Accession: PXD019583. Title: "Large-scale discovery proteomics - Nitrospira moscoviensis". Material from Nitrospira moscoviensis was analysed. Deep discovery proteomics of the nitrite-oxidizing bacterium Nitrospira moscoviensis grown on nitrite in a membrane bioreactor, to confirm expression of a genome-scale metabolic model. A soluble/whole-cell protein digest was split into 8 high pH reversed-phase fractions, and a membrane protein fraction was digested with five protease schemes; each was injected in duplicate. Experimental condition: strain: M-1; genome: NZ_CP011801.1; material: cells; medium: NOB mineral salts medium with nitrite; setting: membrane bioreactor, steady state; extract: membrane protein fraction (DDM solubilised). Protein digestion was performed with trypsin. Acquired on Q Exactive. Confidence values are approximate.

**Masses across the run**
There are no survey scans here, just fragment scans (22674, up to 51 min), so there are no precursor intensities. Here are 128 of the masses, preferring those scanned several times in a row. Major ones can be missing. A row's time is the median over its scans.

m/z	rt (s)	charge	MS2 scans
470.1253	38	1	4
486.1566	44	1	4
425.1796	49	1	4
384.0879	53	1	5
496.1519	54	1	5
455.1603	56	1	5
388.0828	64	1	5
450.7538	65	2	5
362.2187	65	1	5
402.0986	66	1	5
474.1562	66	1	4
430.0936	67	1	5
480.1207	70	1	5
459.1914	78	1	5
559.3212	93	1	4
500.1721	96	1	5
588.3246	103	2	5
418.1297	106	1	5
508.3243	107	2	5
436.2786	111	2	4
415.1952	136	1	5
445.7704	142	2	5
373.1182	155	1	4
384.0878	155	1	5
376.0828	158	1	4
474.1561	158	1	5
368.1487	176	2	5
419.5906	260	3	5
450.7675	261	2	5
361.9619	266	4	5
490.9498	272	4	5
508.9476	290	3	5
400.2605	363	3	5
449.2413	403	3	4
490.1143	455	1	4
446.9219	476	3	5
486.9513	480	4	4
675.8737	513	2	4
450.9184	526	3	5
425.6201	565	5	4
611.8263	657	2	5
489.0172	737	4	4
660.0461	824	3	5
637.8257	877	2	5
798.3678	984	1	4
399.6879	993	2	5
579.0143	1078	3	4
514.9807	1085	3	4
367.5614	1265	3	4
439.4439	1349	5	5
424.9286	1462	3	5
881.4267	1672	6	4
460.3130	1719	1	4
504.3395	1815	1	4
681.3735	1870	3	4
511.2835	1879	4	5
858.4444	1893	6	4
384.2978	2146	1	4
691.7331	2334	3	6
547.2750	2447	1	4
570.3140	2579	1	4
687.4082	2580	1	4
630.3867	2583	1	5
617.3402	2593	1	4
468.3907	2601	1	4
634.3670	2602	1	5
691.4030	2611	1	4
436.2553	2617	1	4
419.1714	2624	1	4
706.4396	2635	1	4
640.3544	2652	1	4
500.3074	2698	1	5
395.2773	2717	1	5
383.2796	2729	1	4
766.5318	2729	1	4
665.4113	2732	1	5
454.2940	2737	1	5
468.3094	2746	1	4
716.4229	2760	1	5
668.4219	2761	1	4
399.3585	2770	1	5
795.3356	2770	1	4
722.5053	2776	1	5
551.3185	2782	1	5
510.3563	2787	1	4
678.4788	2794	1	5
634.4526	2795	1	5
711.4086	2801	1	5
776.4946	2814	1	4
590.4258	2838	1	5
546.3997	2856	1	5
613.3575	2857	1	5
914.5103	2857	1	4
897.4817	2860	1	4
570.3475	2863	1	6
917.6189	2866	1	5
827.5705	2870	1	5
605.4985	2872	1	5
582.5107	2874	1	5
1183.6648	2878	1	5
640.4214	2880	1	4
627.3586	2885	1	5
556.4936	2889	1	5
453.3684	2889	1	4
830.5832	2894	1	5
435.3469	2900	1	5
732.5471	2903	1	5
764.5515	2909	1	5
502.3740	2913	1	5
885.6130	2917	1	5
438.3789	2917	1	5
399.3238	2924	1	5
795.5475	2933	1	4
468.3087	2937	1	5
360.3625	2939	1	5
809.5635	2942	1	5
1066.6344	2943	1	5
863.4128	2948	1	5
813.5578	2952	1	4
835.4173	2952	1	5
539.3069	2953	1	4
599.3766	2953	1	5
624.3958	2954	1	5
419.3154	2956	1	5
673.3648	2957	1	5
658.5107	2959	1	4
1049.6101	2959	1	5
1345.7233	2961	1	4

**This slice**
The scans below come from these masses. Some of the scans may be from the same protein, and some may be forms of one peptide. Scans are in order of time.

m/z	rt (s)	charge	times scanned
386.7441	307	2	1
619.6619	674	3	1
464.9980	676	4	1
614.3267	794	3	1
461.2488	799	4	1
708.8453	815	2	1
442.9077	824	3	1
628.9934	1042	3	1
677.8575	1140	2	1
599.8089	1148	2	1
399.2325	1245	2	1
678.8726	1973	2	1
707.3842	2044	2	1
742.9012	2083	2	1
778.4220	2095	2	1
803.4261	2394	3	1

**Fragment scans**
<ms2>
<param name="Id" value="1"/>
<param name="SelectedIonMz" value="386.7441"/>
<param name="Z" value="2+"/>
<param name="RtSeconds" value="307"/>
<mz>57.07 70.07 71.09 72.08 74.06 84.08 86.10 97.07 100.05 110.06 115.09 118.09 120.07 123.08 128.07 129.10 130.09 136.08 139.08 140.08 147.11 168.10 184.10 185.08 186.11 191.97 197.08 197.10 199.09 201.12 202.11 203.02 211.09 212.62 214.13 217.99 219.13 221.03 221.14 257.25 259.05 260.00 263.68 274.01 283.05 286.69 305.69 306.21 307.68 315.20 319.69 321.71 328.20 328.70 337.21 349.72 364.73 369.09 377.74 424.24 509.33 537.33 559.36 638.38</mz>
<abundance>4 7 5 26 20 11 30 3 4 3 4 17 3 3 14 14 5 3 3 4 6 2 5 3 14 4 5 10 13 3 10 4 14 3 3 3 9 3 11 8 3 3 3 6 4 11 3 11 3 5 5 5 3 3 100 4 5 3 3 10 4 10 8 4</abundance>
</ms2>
Top hit: GRARLTV
Confidence in the match: 35%
Protein: Large ribosomal subunit protein bL34 (rpmH, A0A0K2G6X0), if the peptide is right
Fragment assignments: 118.09 y1 | 219.13 y2 | 559.36 y5 | 214.13 b2 | 221.14 b4++ | 328.20 b6++ | 201.12 y2-H2O | 349.72 y6-NH3++ | 197.10 b2-NH3 | 424.24 b4-NH3 | 212.62 b4-NH3++ | 537.33 b5-NH3 | 638.38 b6-NH3 | 319.69 b6-NH3++ | 377.74 precursor-H2O++ | 72.08 immonium V | 74.06 immonium T | 86.10 immonium L/I

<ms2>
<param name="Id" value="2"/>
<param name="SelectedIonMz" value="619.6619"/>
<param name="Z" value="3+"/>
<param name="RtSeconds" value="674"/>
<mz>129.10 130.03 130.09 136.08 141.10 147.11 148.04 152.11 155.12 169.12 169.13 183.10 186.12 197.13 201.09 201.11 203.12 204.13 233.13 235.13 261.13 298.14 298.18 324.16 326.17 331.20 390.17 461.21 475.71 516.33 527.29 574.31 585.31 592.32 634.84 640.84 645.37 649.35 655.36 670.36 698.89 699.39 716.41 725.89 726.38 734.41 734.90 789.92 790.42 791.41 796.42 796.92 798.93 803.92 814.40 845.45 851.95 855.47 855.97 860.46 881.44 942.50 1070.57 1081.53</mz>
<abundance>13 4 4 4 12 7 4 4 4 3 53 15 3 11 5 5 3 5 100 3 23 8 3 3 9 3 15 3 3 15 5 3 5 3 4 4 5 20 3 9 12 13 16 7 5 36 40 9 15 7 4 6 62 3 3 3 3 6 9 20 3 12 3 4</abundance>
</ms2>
Top hit: M[Oxidation]IEAVARQPEAEGRVGK
Confidence in the match: 99%
Protein: ATP synthase subunit c (atpE, A0A0K2GHY7)
Fragment assignments: 147.11 y1 | 204.13 y2 | 152.11 y3++ | 516.33 y5 | 645.37 y6 | 716.41 y7 | 845.45 y8 | 942.50 y9 | 1070.57 y10 | 649.35 y12++ | 698.89 y13++ | 734.41 y14++ | 798.93 y15++ | 855.47 y16++ | 261.13 b2 | 390.17 b3 | 461.21 b4 | 129.10 y1-H2O | 130.09 y1-NH3 | 186.12 y2-H2O | 640.84 y12-NH3++ | 725.89 y14-NH3++ | 789.92 y15-H2O++ | 790.42 y15-NH3++ | 197.13 b2-CH4SO | 326.17 b3-CH4SO | 233.13 a2 | 201.09 internal EA | 298.14 internal PEA | 699.39 y13++ 13C | 855.97 y16++ 13C

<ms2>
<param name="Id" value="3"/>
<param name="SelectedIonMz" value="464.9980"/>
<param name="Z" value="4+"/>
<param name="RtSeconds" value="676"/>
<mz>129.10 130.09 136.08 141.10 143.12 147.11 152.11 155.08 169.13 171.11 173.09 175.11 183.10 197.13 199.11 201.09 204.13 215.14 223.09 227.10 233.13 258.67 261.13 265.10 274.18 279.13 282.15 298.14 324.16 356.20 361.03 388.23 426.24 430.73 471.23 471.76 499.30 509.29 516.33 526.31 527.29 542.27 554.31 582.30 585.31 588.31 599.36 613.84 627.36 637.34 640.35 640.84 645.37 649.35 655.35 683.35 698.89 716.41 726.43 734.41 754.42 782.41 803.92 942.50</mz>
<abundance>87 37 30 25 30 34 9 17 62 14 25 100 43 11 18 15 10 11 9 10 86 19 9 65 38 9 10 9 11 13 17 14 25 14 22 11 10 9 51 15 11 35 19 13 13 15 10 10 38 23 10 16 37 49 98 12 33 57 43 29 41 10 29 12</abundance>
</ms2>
Same neutral mass as scan 2, in a different charge state and at about the same time. The peaks in common include that scan's y3++, y5, y6, y7, y9, y12++, y13++ and y14++.
Top hit: M[Oxidation]IEAVARQPEAEGRVGK
Confidence in the match: 99%
Protein: ATP synthase subunit c (atpE, A0A0K2GHY7)
Fragment assignments: 147.11 y1 | 204.13 y2 | 152.11 y3++ | 516.33 y5 | 258.67 y5++ | 645.37 y6 | 716.41 y7 | 942.50 y9 | 471.76 y9++ | 613.84 y11++ | 649.35 y12++ | 698.89 y13++ | 734.41 y14++ | 261.13 b2 | 129.10 y1-H2O | 130.09 y1-NH3 | 499.30 y5-NH3 | 627.36 y6-H2O | 640.35 y12-H2O++ | 640.84 y12-NH3++ | 197.13 b2-CH4SO | 542.27 b5-H2O | 233.13 a2 | 298.14 internal PEA | 356.20 internal ARQ

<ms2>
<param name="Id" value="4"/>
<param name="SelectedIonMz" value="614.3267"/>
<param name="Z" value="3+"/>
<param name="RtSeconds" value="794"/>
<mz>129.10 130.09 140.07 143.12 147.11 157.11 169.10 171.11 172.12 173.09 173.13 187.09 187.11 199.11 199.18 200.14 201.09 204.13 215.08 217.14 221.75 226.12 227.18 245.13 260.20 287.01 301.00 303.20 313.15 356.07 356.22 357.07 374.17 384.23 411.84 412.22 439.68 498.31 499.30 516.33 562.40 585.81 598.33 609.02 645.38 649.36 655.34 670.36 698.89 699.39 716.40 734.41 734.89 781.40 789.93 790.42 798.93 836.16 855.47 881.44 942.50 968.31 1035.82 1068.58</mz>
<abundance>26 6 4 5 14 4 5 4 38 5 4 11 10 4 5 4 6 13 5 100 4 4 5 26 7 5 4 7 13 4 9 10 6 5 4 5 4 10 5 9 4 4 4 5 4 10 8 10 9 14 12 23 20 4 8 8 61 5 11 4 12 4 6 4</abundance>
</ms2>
Relative to scan 3, this peptide measures about 16.00 Da lighter. The peaks in common include scan 3's y2, y5, y6, y7, y9, y12++, y13++ and y14++.
Top hit: MIEAVARQPEAEGRVGK
Confidence in the match: 90%
Protein: ATP synthase subunit c (atpE, A0A0K2GHY7)
Fragment assignments: 147.11 y1 | 204.13 y2 | 303.20 y3 | 516.33 y5 | 645.38 y6 | 716.40 y7 | 942.50 y9 | 649.36 y12++ | 698.89 y13++ | 734.41 y14++ | 798.93 y15++ | 855.47 y16++ | 245.13 b2 | 374.17 b3 | 129.10 y1-H2O | 130.09 y1-NH3 | 187.11 y2-NH3 | 499.30 y5-NH3 | 699.39 y7-NH3 | 789.93 y15-H2O++ | 790.42 y15-NH3++ | 217.14 a2 | 143.12 internal AV-CO | 171.11 internal AV | 173.09 internal EA-CO | 201.09 internal EA | 226.12 internal QP

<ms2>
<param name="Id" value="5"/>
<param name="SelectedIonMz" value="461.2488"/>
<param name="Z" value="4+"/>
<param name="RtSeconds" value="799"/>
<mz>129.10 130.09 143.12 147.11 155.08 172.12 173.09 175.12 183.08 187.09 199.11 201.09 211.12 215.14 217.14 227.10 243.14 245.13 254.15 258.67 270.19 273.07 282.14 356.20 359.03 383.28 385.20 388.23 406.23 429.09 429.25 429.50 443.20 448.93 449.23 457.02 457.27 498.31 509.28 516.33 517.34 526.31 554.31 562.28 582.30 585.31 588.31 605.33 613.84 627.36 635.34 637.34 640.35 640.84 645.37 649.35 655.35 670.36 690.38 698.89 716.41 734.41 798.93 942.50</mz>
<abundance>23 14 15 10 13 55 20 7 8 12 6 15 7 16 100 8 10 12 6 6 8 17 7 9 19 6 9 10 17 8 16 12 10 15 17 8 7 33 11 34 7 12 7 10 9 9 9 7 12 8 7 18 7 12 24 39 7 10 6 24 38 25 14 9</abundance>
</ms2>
Top hit: MIEAVARQPEAEGRVGK as its M+1 isotope
Confidence in the match: 99%
Protein: ATP synthase subunit c (atpE, A0A0K2GHY7)
Fragment assignments: 147.11 y1 | 516.33 y5 | 258.67 y5++ | 645.37 y6 | 716.41 y7 | 942.50 y9 | 613.84 y11++ | 649.35 y12++ | 698.89 y13++ | 734.41 y14++ | 798.93 y15++ | 245.13 b2 | 129.10 y1-H2O | 130.09 y1-NH3 | 627.36 y6-H2O | 640.35 y12-H2O++ | 640.84 y12-NH3++ | 690.38 y13-NH3++ | 217.14 a2 | 173.09 internal EA-CO | 183.08 internal EA-H2O | 199.11 internal PE-CO | 201.09 internal EA | 215.14 internal IE-CO | 227.10 internal PE | 243.14 internal IE | 356.20 internal ARQ

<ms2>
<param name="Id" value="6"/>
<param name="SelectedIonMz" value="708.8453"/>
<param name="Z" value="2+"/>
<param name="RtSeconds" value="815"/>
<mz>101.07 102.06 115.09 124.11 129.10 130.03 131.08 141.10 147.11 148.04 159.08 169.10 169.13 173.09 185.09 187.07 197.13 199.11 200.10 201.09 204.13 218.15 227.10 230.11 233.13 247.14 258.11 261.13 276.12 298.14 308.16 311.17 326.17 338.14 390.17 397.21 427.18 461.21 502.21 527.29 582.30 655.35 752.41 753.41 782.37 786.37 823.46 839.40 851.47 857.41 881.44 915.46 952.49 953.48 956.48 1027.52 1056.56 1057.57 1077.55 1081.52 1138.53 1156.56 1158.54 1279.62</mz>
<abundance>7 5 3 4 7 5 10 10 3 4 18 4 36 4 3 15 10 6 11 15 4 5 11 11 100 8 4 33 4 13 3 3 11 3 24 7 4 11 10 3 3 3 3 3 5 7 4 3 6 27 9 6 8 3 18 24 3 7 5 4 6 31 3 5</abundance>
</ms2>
Compared with scan 3, the neutral mass is about 440.29 Da lighter. The peaks in common include scan 3's b2. Shifted by that mass: that scan's y7 to 276.12 (y3 here), y9 to 502.21 (y5 here).
Top hit: M[Oxidation]IEAVARQPEAEG
Confidence in the match: 99%
Protein: ATP synthase subunit c (atpE, A0A0K2GHY7)
Fragment assignments: 276.12 y3 | 502.21 y5 | 786.37 y7 | 857.41 y8 | 956.48 y9 | 1027.52 y10 | 1156.56 y11 | 261.13 b2 | 390.17 b3 | 461.21 b4 | 915.46 b8 | 187.07 y2-H2O | 258.11 y3-H2O | 839.40 y8-H2O | 197.13 b2-CH4SO | 326.17 b3-CH4SO | 397.21 b4-CH4SO | 233.13 a2 | 173.09 internal EA-CO | 199.11 internal PE-CO | 201.09 internal EA | 227.10 internal PE | 298.14 internal PEA | 427.18 internal PEAE | 101.07 immonium Q | 102.06 immonium E

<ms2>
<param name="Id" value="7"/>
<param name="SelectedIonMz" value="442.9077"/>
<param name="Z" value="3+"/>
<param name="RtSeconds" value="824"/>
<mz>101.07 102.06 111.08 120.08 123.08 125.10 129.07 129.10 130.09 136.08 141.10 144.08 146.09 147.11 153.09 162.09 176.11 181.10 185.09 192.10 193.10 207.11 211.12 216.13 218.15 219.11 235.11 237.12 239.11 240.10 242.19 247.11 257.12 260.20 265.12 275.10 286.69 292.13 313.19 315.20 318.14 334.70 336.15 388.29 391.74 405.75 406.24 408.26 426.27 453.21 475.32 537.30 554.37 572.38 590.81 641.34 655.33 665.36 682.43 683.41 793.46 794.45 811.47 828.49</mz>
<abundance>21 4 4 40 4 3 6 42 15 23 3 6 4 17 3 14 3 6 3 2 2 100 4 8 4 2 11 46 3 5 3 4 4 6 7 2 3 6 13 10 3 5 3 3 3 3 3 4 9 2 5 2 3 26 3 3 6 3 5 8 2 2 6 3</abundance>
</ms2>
Top hit: SFTYQQPSKLK
Confidence in the match: 99%
Protein: Large ribosomal subunit protein bL34 (rpmH, A0A0K2G6X0)
Fragment assignments: 147.11 y1 | 260.20 y2 | 388.29 y3 | 475.32 y4 | 572.38 y5 | 286.69 y5++ | 828.49 y7 | 235.11 b2 | 336.15 b3 | 129.10 y1-H2O | 130.09 y1-NH3 | 242.19 y2-H2O | 554.37 y5-H2O | 682.43 y6-H2O | 683.41 y6-NH3 | 811.47 y7-NH3 | 405.75 y7-H2O++ | 406.24 y7-NH3++ | 318.14 b3-H2O | 207.11 a2 | 185.09 internal PS | 216.13 internal SK | 237.12 internal TY-CO | 247.11 internal TY-H2O | 257.12 internal QQ | 265.12 internal TY | 292.13 internal YQ | 313.19 internal PSK | 426.27 internal PSKL | 101.07 immonium Q | 120.08 immonium F | 136.08 immonium Y

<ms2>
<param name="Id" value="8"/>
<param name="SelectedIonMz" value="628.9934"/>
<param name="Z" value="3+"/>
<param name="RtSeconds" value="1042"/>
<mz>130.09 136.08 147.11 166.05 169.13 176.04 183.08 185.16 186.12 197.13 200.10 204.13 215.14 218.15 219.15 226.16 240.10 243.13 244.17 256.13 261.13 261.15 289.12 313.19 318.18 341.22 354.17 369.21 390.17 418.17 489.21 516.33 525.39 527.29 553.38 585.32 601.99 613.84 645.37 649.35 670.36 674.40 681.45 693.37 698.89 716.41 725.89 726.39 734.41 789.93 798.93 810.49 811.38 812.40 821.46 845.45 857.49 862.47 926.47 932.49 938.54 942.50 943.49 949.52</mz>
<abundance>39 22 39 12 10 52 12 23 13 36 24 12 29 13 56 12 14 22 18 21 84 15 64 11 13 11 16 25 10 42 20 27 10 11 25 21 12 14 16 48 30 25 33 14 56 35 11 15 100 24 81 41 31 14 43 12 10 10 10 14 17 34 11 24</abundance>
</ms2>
Against scan 2, this peptide measures about 27.99 Da heavier. Recurring here: scan 2's y6, y7, y8, y9, y12++, y13++, y14++ and y15++. Moved by the same mass: scan 2's b2 to 289.12, b3 to 418.17, b4 to 489.21.
Top hit: [Formyl]-M[Oxidation]IEAVARQPEAEGRVGK
Confidence in the match: 90%
Protein: ATP synthase subunit c (atpE, A0A0K2GHY7)
Fragment assignments: 147.11 y1 | 204.13 y2 | 516.33 y5 | 645.37 y6 | 716.41 y7 | 845.45 y8 | 942.50 y9 | 613.84 y11++ | 649.35 y12++ | 698.89 y13++ | 734.41 y14++ | 798.93 y15++ | 176.04 b1 | 289.12 b2 | 418.17 b3 | 489.21 b4 | 130.09 y1-NH3 | 186.12 y2-H2O | 725.89 y14-NH3++ | 789.93 y15-H2O++ | 354.17 b3-CH4SO | 261.13 a2 | 390.17 a3 | 215.14 internal IE-CO | 243.13 internal IE | 726.39 y14-NH3++ 13C

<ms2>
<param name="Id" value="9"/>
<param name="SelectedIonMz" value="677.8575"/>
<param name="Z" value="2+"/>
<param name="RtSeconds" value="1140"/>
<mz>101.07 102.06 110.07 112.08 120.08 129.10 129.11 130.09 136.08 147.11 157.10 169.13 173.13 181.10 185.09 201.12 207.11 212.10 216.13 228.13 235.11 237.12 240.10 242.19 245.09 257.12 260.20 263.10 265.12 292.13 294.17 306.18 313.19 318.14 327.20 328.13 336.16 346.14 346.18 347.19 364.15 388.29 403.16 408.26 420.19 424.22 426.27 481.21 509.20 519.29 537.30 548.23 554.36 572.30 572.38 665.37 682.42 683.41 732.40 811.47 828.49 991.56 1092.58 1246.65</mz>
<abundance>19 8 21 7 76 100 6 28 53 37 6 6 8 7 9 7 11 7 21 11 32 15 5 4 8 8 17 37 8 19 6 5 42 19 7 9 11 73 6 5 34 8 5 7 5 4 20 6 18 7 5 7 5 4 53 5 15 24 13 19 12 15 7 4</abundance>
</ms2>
Against scan 7, the neutral mass is about 28.00 Da heavier. Shared peaks include that scan's y1, y2, y3, y5 and y7. Shifted by that mass: scan 7's b2 to 263.10, b3 to 364.15.
Top hit: [Formyl]-SFTYQQPSKLK
Confidence in the match: 90%
Protein: Large ribosomal subunit protein bL34 (rpmH, A0A0K2G6X0)
Fragment assignments: 147.11 y1 | 260.20 y2 | 388.29 y3 | 572.38 y5 | 828.49 y7 | 991.56 y8 | 263.10 b2 | 364.15 b3 | 129.10 y1-H2O | 130.09 y1-NH3 | 242.19 y2-H2O | 682.42 y6-H2O | 683.41 y6-NH3 | 811.47 y7-NH3 | 245.09 b2-H2O | 346.14 b3-H2O | 509.20 b4-H2O | 235.11 a2 | 336.16 a3 | 157.10 internal PS-CO | 185.09 internal PS | 216.13 internal SK | 237.12 internal TY-CO | 257.12 internal QQ | 265.12 internal TY | 292.13 internal YQ | 313.19 internal PSK | 420.19 internal YQQ | 426.27 internal PSKL | 101.07 immonium Q | 120.08 immonium F | 136.08 immonium Y

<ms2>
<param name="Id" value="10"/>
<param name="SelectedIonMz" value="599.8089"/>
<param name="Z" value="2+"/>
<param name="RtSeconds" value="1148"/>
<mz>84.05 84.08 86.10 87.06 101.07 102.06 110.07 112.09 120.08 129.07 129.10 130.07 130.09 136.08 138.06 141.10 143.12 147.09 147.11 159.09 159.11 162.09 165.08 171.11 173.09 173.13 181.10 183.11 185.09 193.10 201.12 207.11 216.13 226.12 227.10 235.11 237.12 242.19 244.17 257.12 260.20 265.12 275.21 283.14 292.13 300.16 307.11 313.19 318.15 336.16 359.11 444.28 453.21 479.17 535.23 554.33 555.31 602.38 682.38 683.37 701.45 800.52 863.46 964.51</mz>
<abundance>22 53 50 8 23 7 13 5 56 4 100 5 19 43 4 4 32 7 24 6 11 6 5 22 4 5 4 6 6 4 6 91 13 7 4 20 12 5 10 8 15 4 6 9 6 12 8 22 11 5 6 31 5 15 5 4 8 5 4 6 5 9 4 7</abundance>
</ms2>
Relative to scan 7, the neutral mass is about 128.10 Da lighter. Recurring here: that scan's b2 and b3. Moved by the same mass: scan 7's y3 to 260.20 (y2 here), y5 to 444.28 (y4 here).
Top hit: SFTYQQPSKL
Confidence in the match: 55%
Protein: Large ribosomal subunit protein bL34 (rpmH, A0A0K2G6X0), if the peptide is right
Fragment assignments: 260.20 y2 | 444.28 y4 | 863.46 y7 | 964.51 y8 | 235.11 b2 | 336.16 b3 | 242.19 y2-H2O | 554.33 y5-H2O | 555.31 y5-NH3 | 682.38 y6-H2O | 683.37 y6-NH3 | 318.15 b3-H2O | 207.11 a2 | 313.19 internal PSK | 84.05 immonium Q-NH3 | 84.08 immonium K-NH3 | 86.10 immonium L/I | 101.07 immonium Q | 120.08 immonium F | 136.08 immonium Y

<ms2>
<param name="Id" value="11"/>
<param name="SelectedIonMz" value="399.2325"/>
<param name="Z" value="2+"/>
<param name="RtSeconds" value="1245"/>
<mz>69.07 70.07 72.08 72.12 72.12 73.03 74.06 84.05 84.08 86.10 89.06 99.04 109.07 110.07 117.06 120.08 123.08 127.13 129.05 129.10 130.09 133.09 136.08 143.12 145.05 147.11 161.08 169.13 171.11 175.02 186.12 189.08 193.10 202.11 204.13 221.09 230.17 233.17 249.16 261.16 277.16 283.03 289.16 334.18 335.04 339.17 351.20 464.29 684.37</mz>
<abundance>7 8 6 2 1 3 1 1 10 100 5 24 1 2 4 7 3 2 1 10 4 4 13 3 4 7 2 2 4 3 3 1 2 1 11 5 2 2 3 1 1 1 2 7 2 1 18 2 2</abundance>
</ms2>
Top hit: IGYIFGK
Confidence in the match: 99%
Protein: ATP synthase subunit c (atpE, A0A0K2GHY7)
Fragment assignments: 147.11 y1 | 204.13 y2 | 351.20 y3 | 464.29 y4 | 684.37 y6 | 171.11 b2 | 334.18 b3 | 129.10 y1-H2O | 130.09 y1-NH3 | 186.12 y2-H2O | 143.12 a2 | 193.10 internal GY-CO | 221.09 internal GY | 233.17 internal IF-CO | 249.16 internal YI-CO | 261.16 internal IF | 277.16 internal YI | 84.08 immonium K-NH3 | 86.10 immonium L/I | 120.08 immonium F | 136.08 immonium Y

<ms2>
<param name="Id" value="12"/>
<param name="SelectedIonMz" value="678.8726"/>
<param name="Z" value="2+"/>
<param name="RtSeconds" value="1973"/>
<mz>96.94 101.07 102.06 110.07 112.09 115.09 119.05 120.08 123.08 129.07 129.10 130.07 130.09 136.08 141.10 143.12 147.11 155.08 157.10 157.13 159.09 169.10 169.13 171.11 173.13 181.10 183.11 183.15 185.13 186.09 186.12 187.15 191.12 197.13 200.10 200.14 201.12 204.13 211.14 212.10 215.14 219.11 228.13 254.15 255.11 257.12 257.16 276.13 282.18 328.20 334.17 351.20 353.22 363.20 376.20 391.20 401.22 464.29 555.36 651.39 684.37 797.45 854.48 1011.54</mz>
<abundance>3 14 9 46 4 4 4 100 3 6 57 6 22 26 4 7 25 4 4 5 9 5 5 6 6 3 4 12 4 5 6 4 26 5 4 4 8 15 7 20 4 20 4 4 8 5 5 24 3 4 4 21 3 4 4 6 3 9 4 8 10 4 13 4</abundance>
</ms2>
Relative to scan 11, the neutral mass is about 559.28 Da heavier. The peaks in common include scan 11's y1, y2, y3, y4 and y6.
Top hit: FAGAGVGIGYIFGK
Confidence in the match: 99%
Protein: ATP synthase subunit c (atpE, A0A0K2GHY7)
Fragment assignments: 147.11 y1 | 204.13 y2 | 351.20 y3 | 464.29 y4 | 684.37 y6 | 797.45 y7 | 854.48 y8 | 219.11 b2 | 276.13 b3 | 129.10 y1-H2O | 130.09 y1-NH3 | 186.12 y2-H2O | 334.17 y3-NH3 | 191.12 a2 | 101.07 internal AG-CO | 129.07 internal AG | 143.12 internal GI-CO | 157.10 internal GV | 171.11 internal GI | 186.09 internal GAG | 200.10 internal AGA | 228.13 internal AGV | 257.12 internal AGAG | 391.20 internal GIGY | 120.08 immonium F | 136.08 immonium Y

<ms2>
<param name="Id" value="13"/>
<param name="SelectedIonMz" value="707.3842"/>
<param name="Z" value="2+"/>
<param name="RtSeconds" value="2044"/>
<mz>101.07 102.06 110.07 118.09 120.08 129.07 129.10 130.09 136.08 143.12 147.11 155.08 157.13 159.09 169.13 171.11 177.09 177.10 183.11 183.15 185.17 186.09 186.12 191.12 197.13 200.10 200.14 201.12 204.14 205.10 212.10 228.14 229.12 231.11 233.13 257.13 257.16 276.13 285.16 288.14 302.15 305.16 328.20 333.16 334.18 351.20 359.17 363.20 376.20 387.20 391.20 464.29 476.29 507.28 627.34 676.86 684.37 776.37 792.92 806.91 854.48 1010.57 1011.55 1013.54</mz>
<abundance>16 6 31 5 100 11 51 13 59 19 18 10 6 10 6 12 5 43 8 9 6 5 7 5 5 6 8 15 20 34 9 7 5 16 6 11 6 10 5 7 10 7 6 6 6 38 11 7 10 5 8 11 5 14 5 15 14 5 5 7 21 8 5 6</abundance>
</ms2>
Against scan 12, this peptide measures about 57.02 Da heavier. Recurring here: that scan's y1, y2, y3, y4, y6 and y8. Moved by the same mass: scan 12's b2 to 276.13 (b3 here), b3 to 333.16 (b4 here).
Top hit: GFAGAGVGIGYIFGK
Confidence in the match: 99%
Protein: ATP synthase subunit c (atpE, A0A0K2GHY7)
Fragment assignments: 147.11 y1 | 204.14 y2 | 351.20 y3 | 464.29 y4 | 684.37 y6 | 854.48 y8 | 1010.57 y10 | 205.10 b2 | 276.13 b3 | 333.16 b4 | 129.10 y1-H2O | 130.09 y1-NH3 | 186.12 y2-H2O | 334.18 y3-NH3 | 177.10 a2 | 305.16 a4 | 101.07 internal AG-CO | 129.07 internal AG | 143.12 internal GI-CO | 171.11 internal GI | 186.09 internal GAG | 200.10 internal AGA | 228.14 internal AGV | 257.13 internal AGAG | 285.16 internal GAGV | 391.20 internal GIGY | 120.08 immonium F | 136.08 immonium Y

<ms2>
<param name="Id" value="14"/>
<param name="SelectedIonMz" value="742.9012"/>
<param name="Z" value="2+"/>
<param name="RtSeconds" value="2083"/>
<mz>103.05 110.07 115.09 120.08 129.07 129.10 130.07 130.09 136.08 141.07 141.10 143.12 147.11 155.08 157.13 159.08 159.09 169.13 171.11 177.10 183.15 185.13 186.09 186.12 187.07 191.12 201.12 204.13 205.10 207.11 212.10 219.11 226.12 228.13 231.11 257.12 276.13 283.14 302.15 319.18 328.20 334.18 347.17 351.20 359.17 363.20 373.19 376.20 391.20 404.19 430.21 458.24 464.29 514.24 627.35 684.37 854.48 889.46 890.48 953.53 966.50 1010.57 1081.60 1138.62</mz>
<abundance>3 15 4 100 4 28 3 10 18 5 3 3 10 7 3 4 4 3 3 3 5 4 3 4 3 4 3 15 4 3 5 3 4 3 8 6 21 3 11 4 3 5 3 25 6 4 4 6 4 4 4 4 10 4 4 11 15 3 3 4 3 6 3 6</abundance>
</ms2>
Against scan 13, this peptide measures about 71.03 Da heavier. Recurring here: that scan's y1, y2, y3, y4, y6, y8 and y10. Shifted by that mass: that scan's b2 to 276.13 (b3 here), b3 to 347.17 (b4 here), b4 to 404.19 (b5 here).
Top hit: AGFAGAGVGIGYIFGK
Confidence in the match: 99%
Protein: ATP synthase subunit c (atpE, A0A0K2GHY7)
Fragment assignments: 147.11 y1 | 204.13 y2 | 351.20 y3 | 464.29 y4 | 627.35 y5 | 684.37 y6 | 854.48 y8 | 1010.57 y10 | 1081.60 y11 | 1138.62 y12 | 129.07 b2 | 276.13 b3 | 347.17 b4 | 404.19 b5 | 129.10 y1-H2O | 130.09 y1-NH3 | 186.12 y2-H2O | 334.18 y3-NH3 | 514.24 b7-H2O | 319.18 a4 | 376.20 a5 | 143.12 internal GI-CO | 171.11 internal GI | 177.10 internal GF-CO | 186.09 internal GAG | 191.12 internal FA-CO | 205.10 internal GF | 219.11 internal FA | 228.13 internal AGV | 257.12 internal AGAG | 391.20 internal GIGY | 120.08 immonium F | 136.08 immonium Y

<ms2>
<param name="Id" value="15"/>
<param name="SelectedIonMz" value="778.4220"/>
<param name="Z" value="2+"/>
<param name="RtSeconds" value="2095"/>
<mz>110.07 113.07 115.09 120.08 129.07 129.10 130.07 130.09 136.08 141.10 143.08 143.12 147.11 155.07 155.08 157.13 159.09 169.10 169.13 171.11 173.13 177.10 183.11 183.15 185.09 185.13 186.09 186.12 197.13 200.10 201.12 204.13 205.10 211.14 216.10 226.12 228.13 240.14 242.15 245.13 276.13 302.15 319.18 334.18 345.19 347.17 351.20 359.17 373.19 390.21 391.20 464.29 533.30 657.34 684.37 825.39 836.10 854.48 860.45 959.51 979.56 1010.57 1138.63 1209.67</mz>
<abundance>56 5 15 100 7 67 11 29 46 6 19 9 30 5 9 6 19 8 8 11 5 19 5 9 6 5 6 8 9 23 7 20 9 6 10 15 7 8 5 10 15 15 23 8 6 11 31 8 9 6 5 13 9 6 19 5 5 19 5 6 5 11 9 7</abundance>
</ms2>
Relative to scan 14, this peptide measures about 71.04 Da heavier. Recurring here: scan 14's y1, y2, y3, y4, y6, y8, y10 and y12. Shifted by that mass: scan 14's b2 to 200.10 (b3 here), b3 to 347.17 (b4 here).
Top hit: AAGFAGAGVGIGYIFGK
Confidence in the match: 99%
Protein: ATP synthase subunit c (atpE, A0A0K2GHY7)
Fragment assignments: 147.11 y1 | 204.13 y2 | 351.20 y3 | 464.29 y4 | 684.37 y6 | 854.48 y8 | 1010.57 y10 | 1138.63 y12 | 1209.67 y13 | 143.08 b2 | 200.10 b3 | 347.17 b4 | 129.10 y1-H2O | 130.09 y1-NH3 | 186.12 y2-H2O | 334.18 y3-NH3 | 115.09 a2 | 319.18 a4 | 129.07 internal AG | 143.12 internal GI-CO | 171.11 internal GI | 177.10 internal GF-CO | 186.09 internal GAG | 205.10 internal GF | 228.13 internal AGV | 276.13 internal AGF | 391.20 internal GIGY | 120.08 immonium F | 136.08 immonium Y

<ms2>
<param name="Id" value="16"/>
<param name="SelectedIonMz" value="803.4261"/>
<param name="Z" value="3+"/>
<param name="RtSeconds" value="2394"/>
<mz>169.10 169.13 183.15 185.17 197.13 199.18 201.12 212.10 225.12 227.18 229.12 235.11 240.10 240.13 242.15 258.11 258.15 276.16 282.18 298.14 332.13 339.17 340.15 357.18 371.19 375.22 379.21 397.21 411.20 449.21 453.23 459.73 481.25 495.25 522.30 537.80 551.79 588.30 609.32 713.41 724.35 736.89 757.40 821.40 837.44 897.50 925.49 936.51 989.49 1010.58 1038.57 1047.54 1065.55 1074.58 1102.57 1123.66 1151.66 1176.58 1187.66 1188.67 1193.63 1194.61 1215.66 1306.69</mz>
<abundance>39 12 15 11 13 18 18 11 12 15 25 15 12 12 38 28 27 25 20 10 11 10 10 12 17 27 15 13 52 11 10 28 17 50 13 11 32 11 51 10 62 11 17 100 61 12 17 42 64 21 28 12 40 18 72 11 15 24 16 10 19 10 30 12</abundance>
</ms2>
Top hit: M[Oxidation]EIRFQPALLQEVIDSFVEK
Confidence in the match: 99%
Protein: Uncharacterized protein (NITMOv2_3627, A0A0K2GGQ6)
Fragment assignments: 276.16 y2 | 375.22 y3 | 522.30 y4 | 609.32 y5 | 724.35 y6 | 837.44 y7 | 936.51 y8 | 1065.55 y9 | 1306.69 y11 | 821.40 b6 | 411.20 b6++ | 459.73 b7++ | 989.49 b8 | 495.25 b8++ | 1102.57 b9 | 551.79 b9++ | 1215.66 b10 | 736.89 b12++ | 258.15 y2-H2O | 1047.54 y9-H2O | 1176.58 y10-NH3 | 588.30 y10-H2O++ | 757.40 b6-CH4SO | 925.49 b8-CH4SO | 1038.57 b9-CH4SO | 1151.66 b10-CH4SO | 1074.58 a9 | 1187.66 a10 | 169.10 internal PA | 199.18 internal LL-CO | 201.12 internal EV-CO | 227.18 internal LL | 229.12 internal EV | 235.11 internal SF | 240.10 internal QE-H2O | 242.15 internal LQ | 258.11 internal QE | 282.18 internal PAL | 339.17 internal QEV-H2O | 357.18 internal QEV | 371.19 internal LQE | 449.21 internal DSFV

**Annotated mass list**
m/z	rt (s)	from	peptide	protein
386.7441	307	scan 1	GRARLTV (only a guess)	rpmH, if the peptide is right
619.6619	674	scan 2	M[Oxidation]IEAVARQPEAEGRVGK	atpE
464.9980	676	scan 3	M[Oxidation]IEAVARQPEAEGRVGK	atpE
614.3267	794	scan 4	MIEAVARQPEAEGRVGK	atpE
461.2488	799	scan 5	MIEAVARQPEAEGRVGK as its M+1 isotope	atpE
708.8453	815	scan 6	M[Oxidation]IEAVARQPEAEG	atpE
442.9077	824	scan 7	SFTYQQPSKLK	rpmH
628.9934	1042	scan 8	[Formyl]-M[Oxidation]IEAVARQPEAEGRVGK	atpE
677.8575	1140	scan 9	[Formyl]-SFTYQQPSKLK	rpmH
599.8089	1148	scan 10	SFTYQQPSKL (uncertain)	rpmH, if the peptide is right
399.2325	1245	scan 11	IGYIFGK	atpE
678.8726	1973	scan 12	FAGAGVGIGYIFGK	atpE
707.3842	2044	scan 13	GFAGAGVGIGYIFGK	atpE
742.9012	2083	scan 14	AGFAGAGVGIGYIFGK	atpE
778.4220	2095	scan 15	AAGFAGAGVGIGYIFGK	atpE
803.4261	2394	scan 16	M[Oxidation]EIRFQPALLQEVIDSFVEK	Uncharacterized protein (A0A0K2GGQ6)

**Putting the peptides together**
- Scans 2, 3, 4, 5, 6, 8, 11, 12, 13, 14 and 15: 7 peptides of ATP synthase subunit c (atpE, A0A0K2GHY7). These scans cover residues 5-38 of its 66 residues.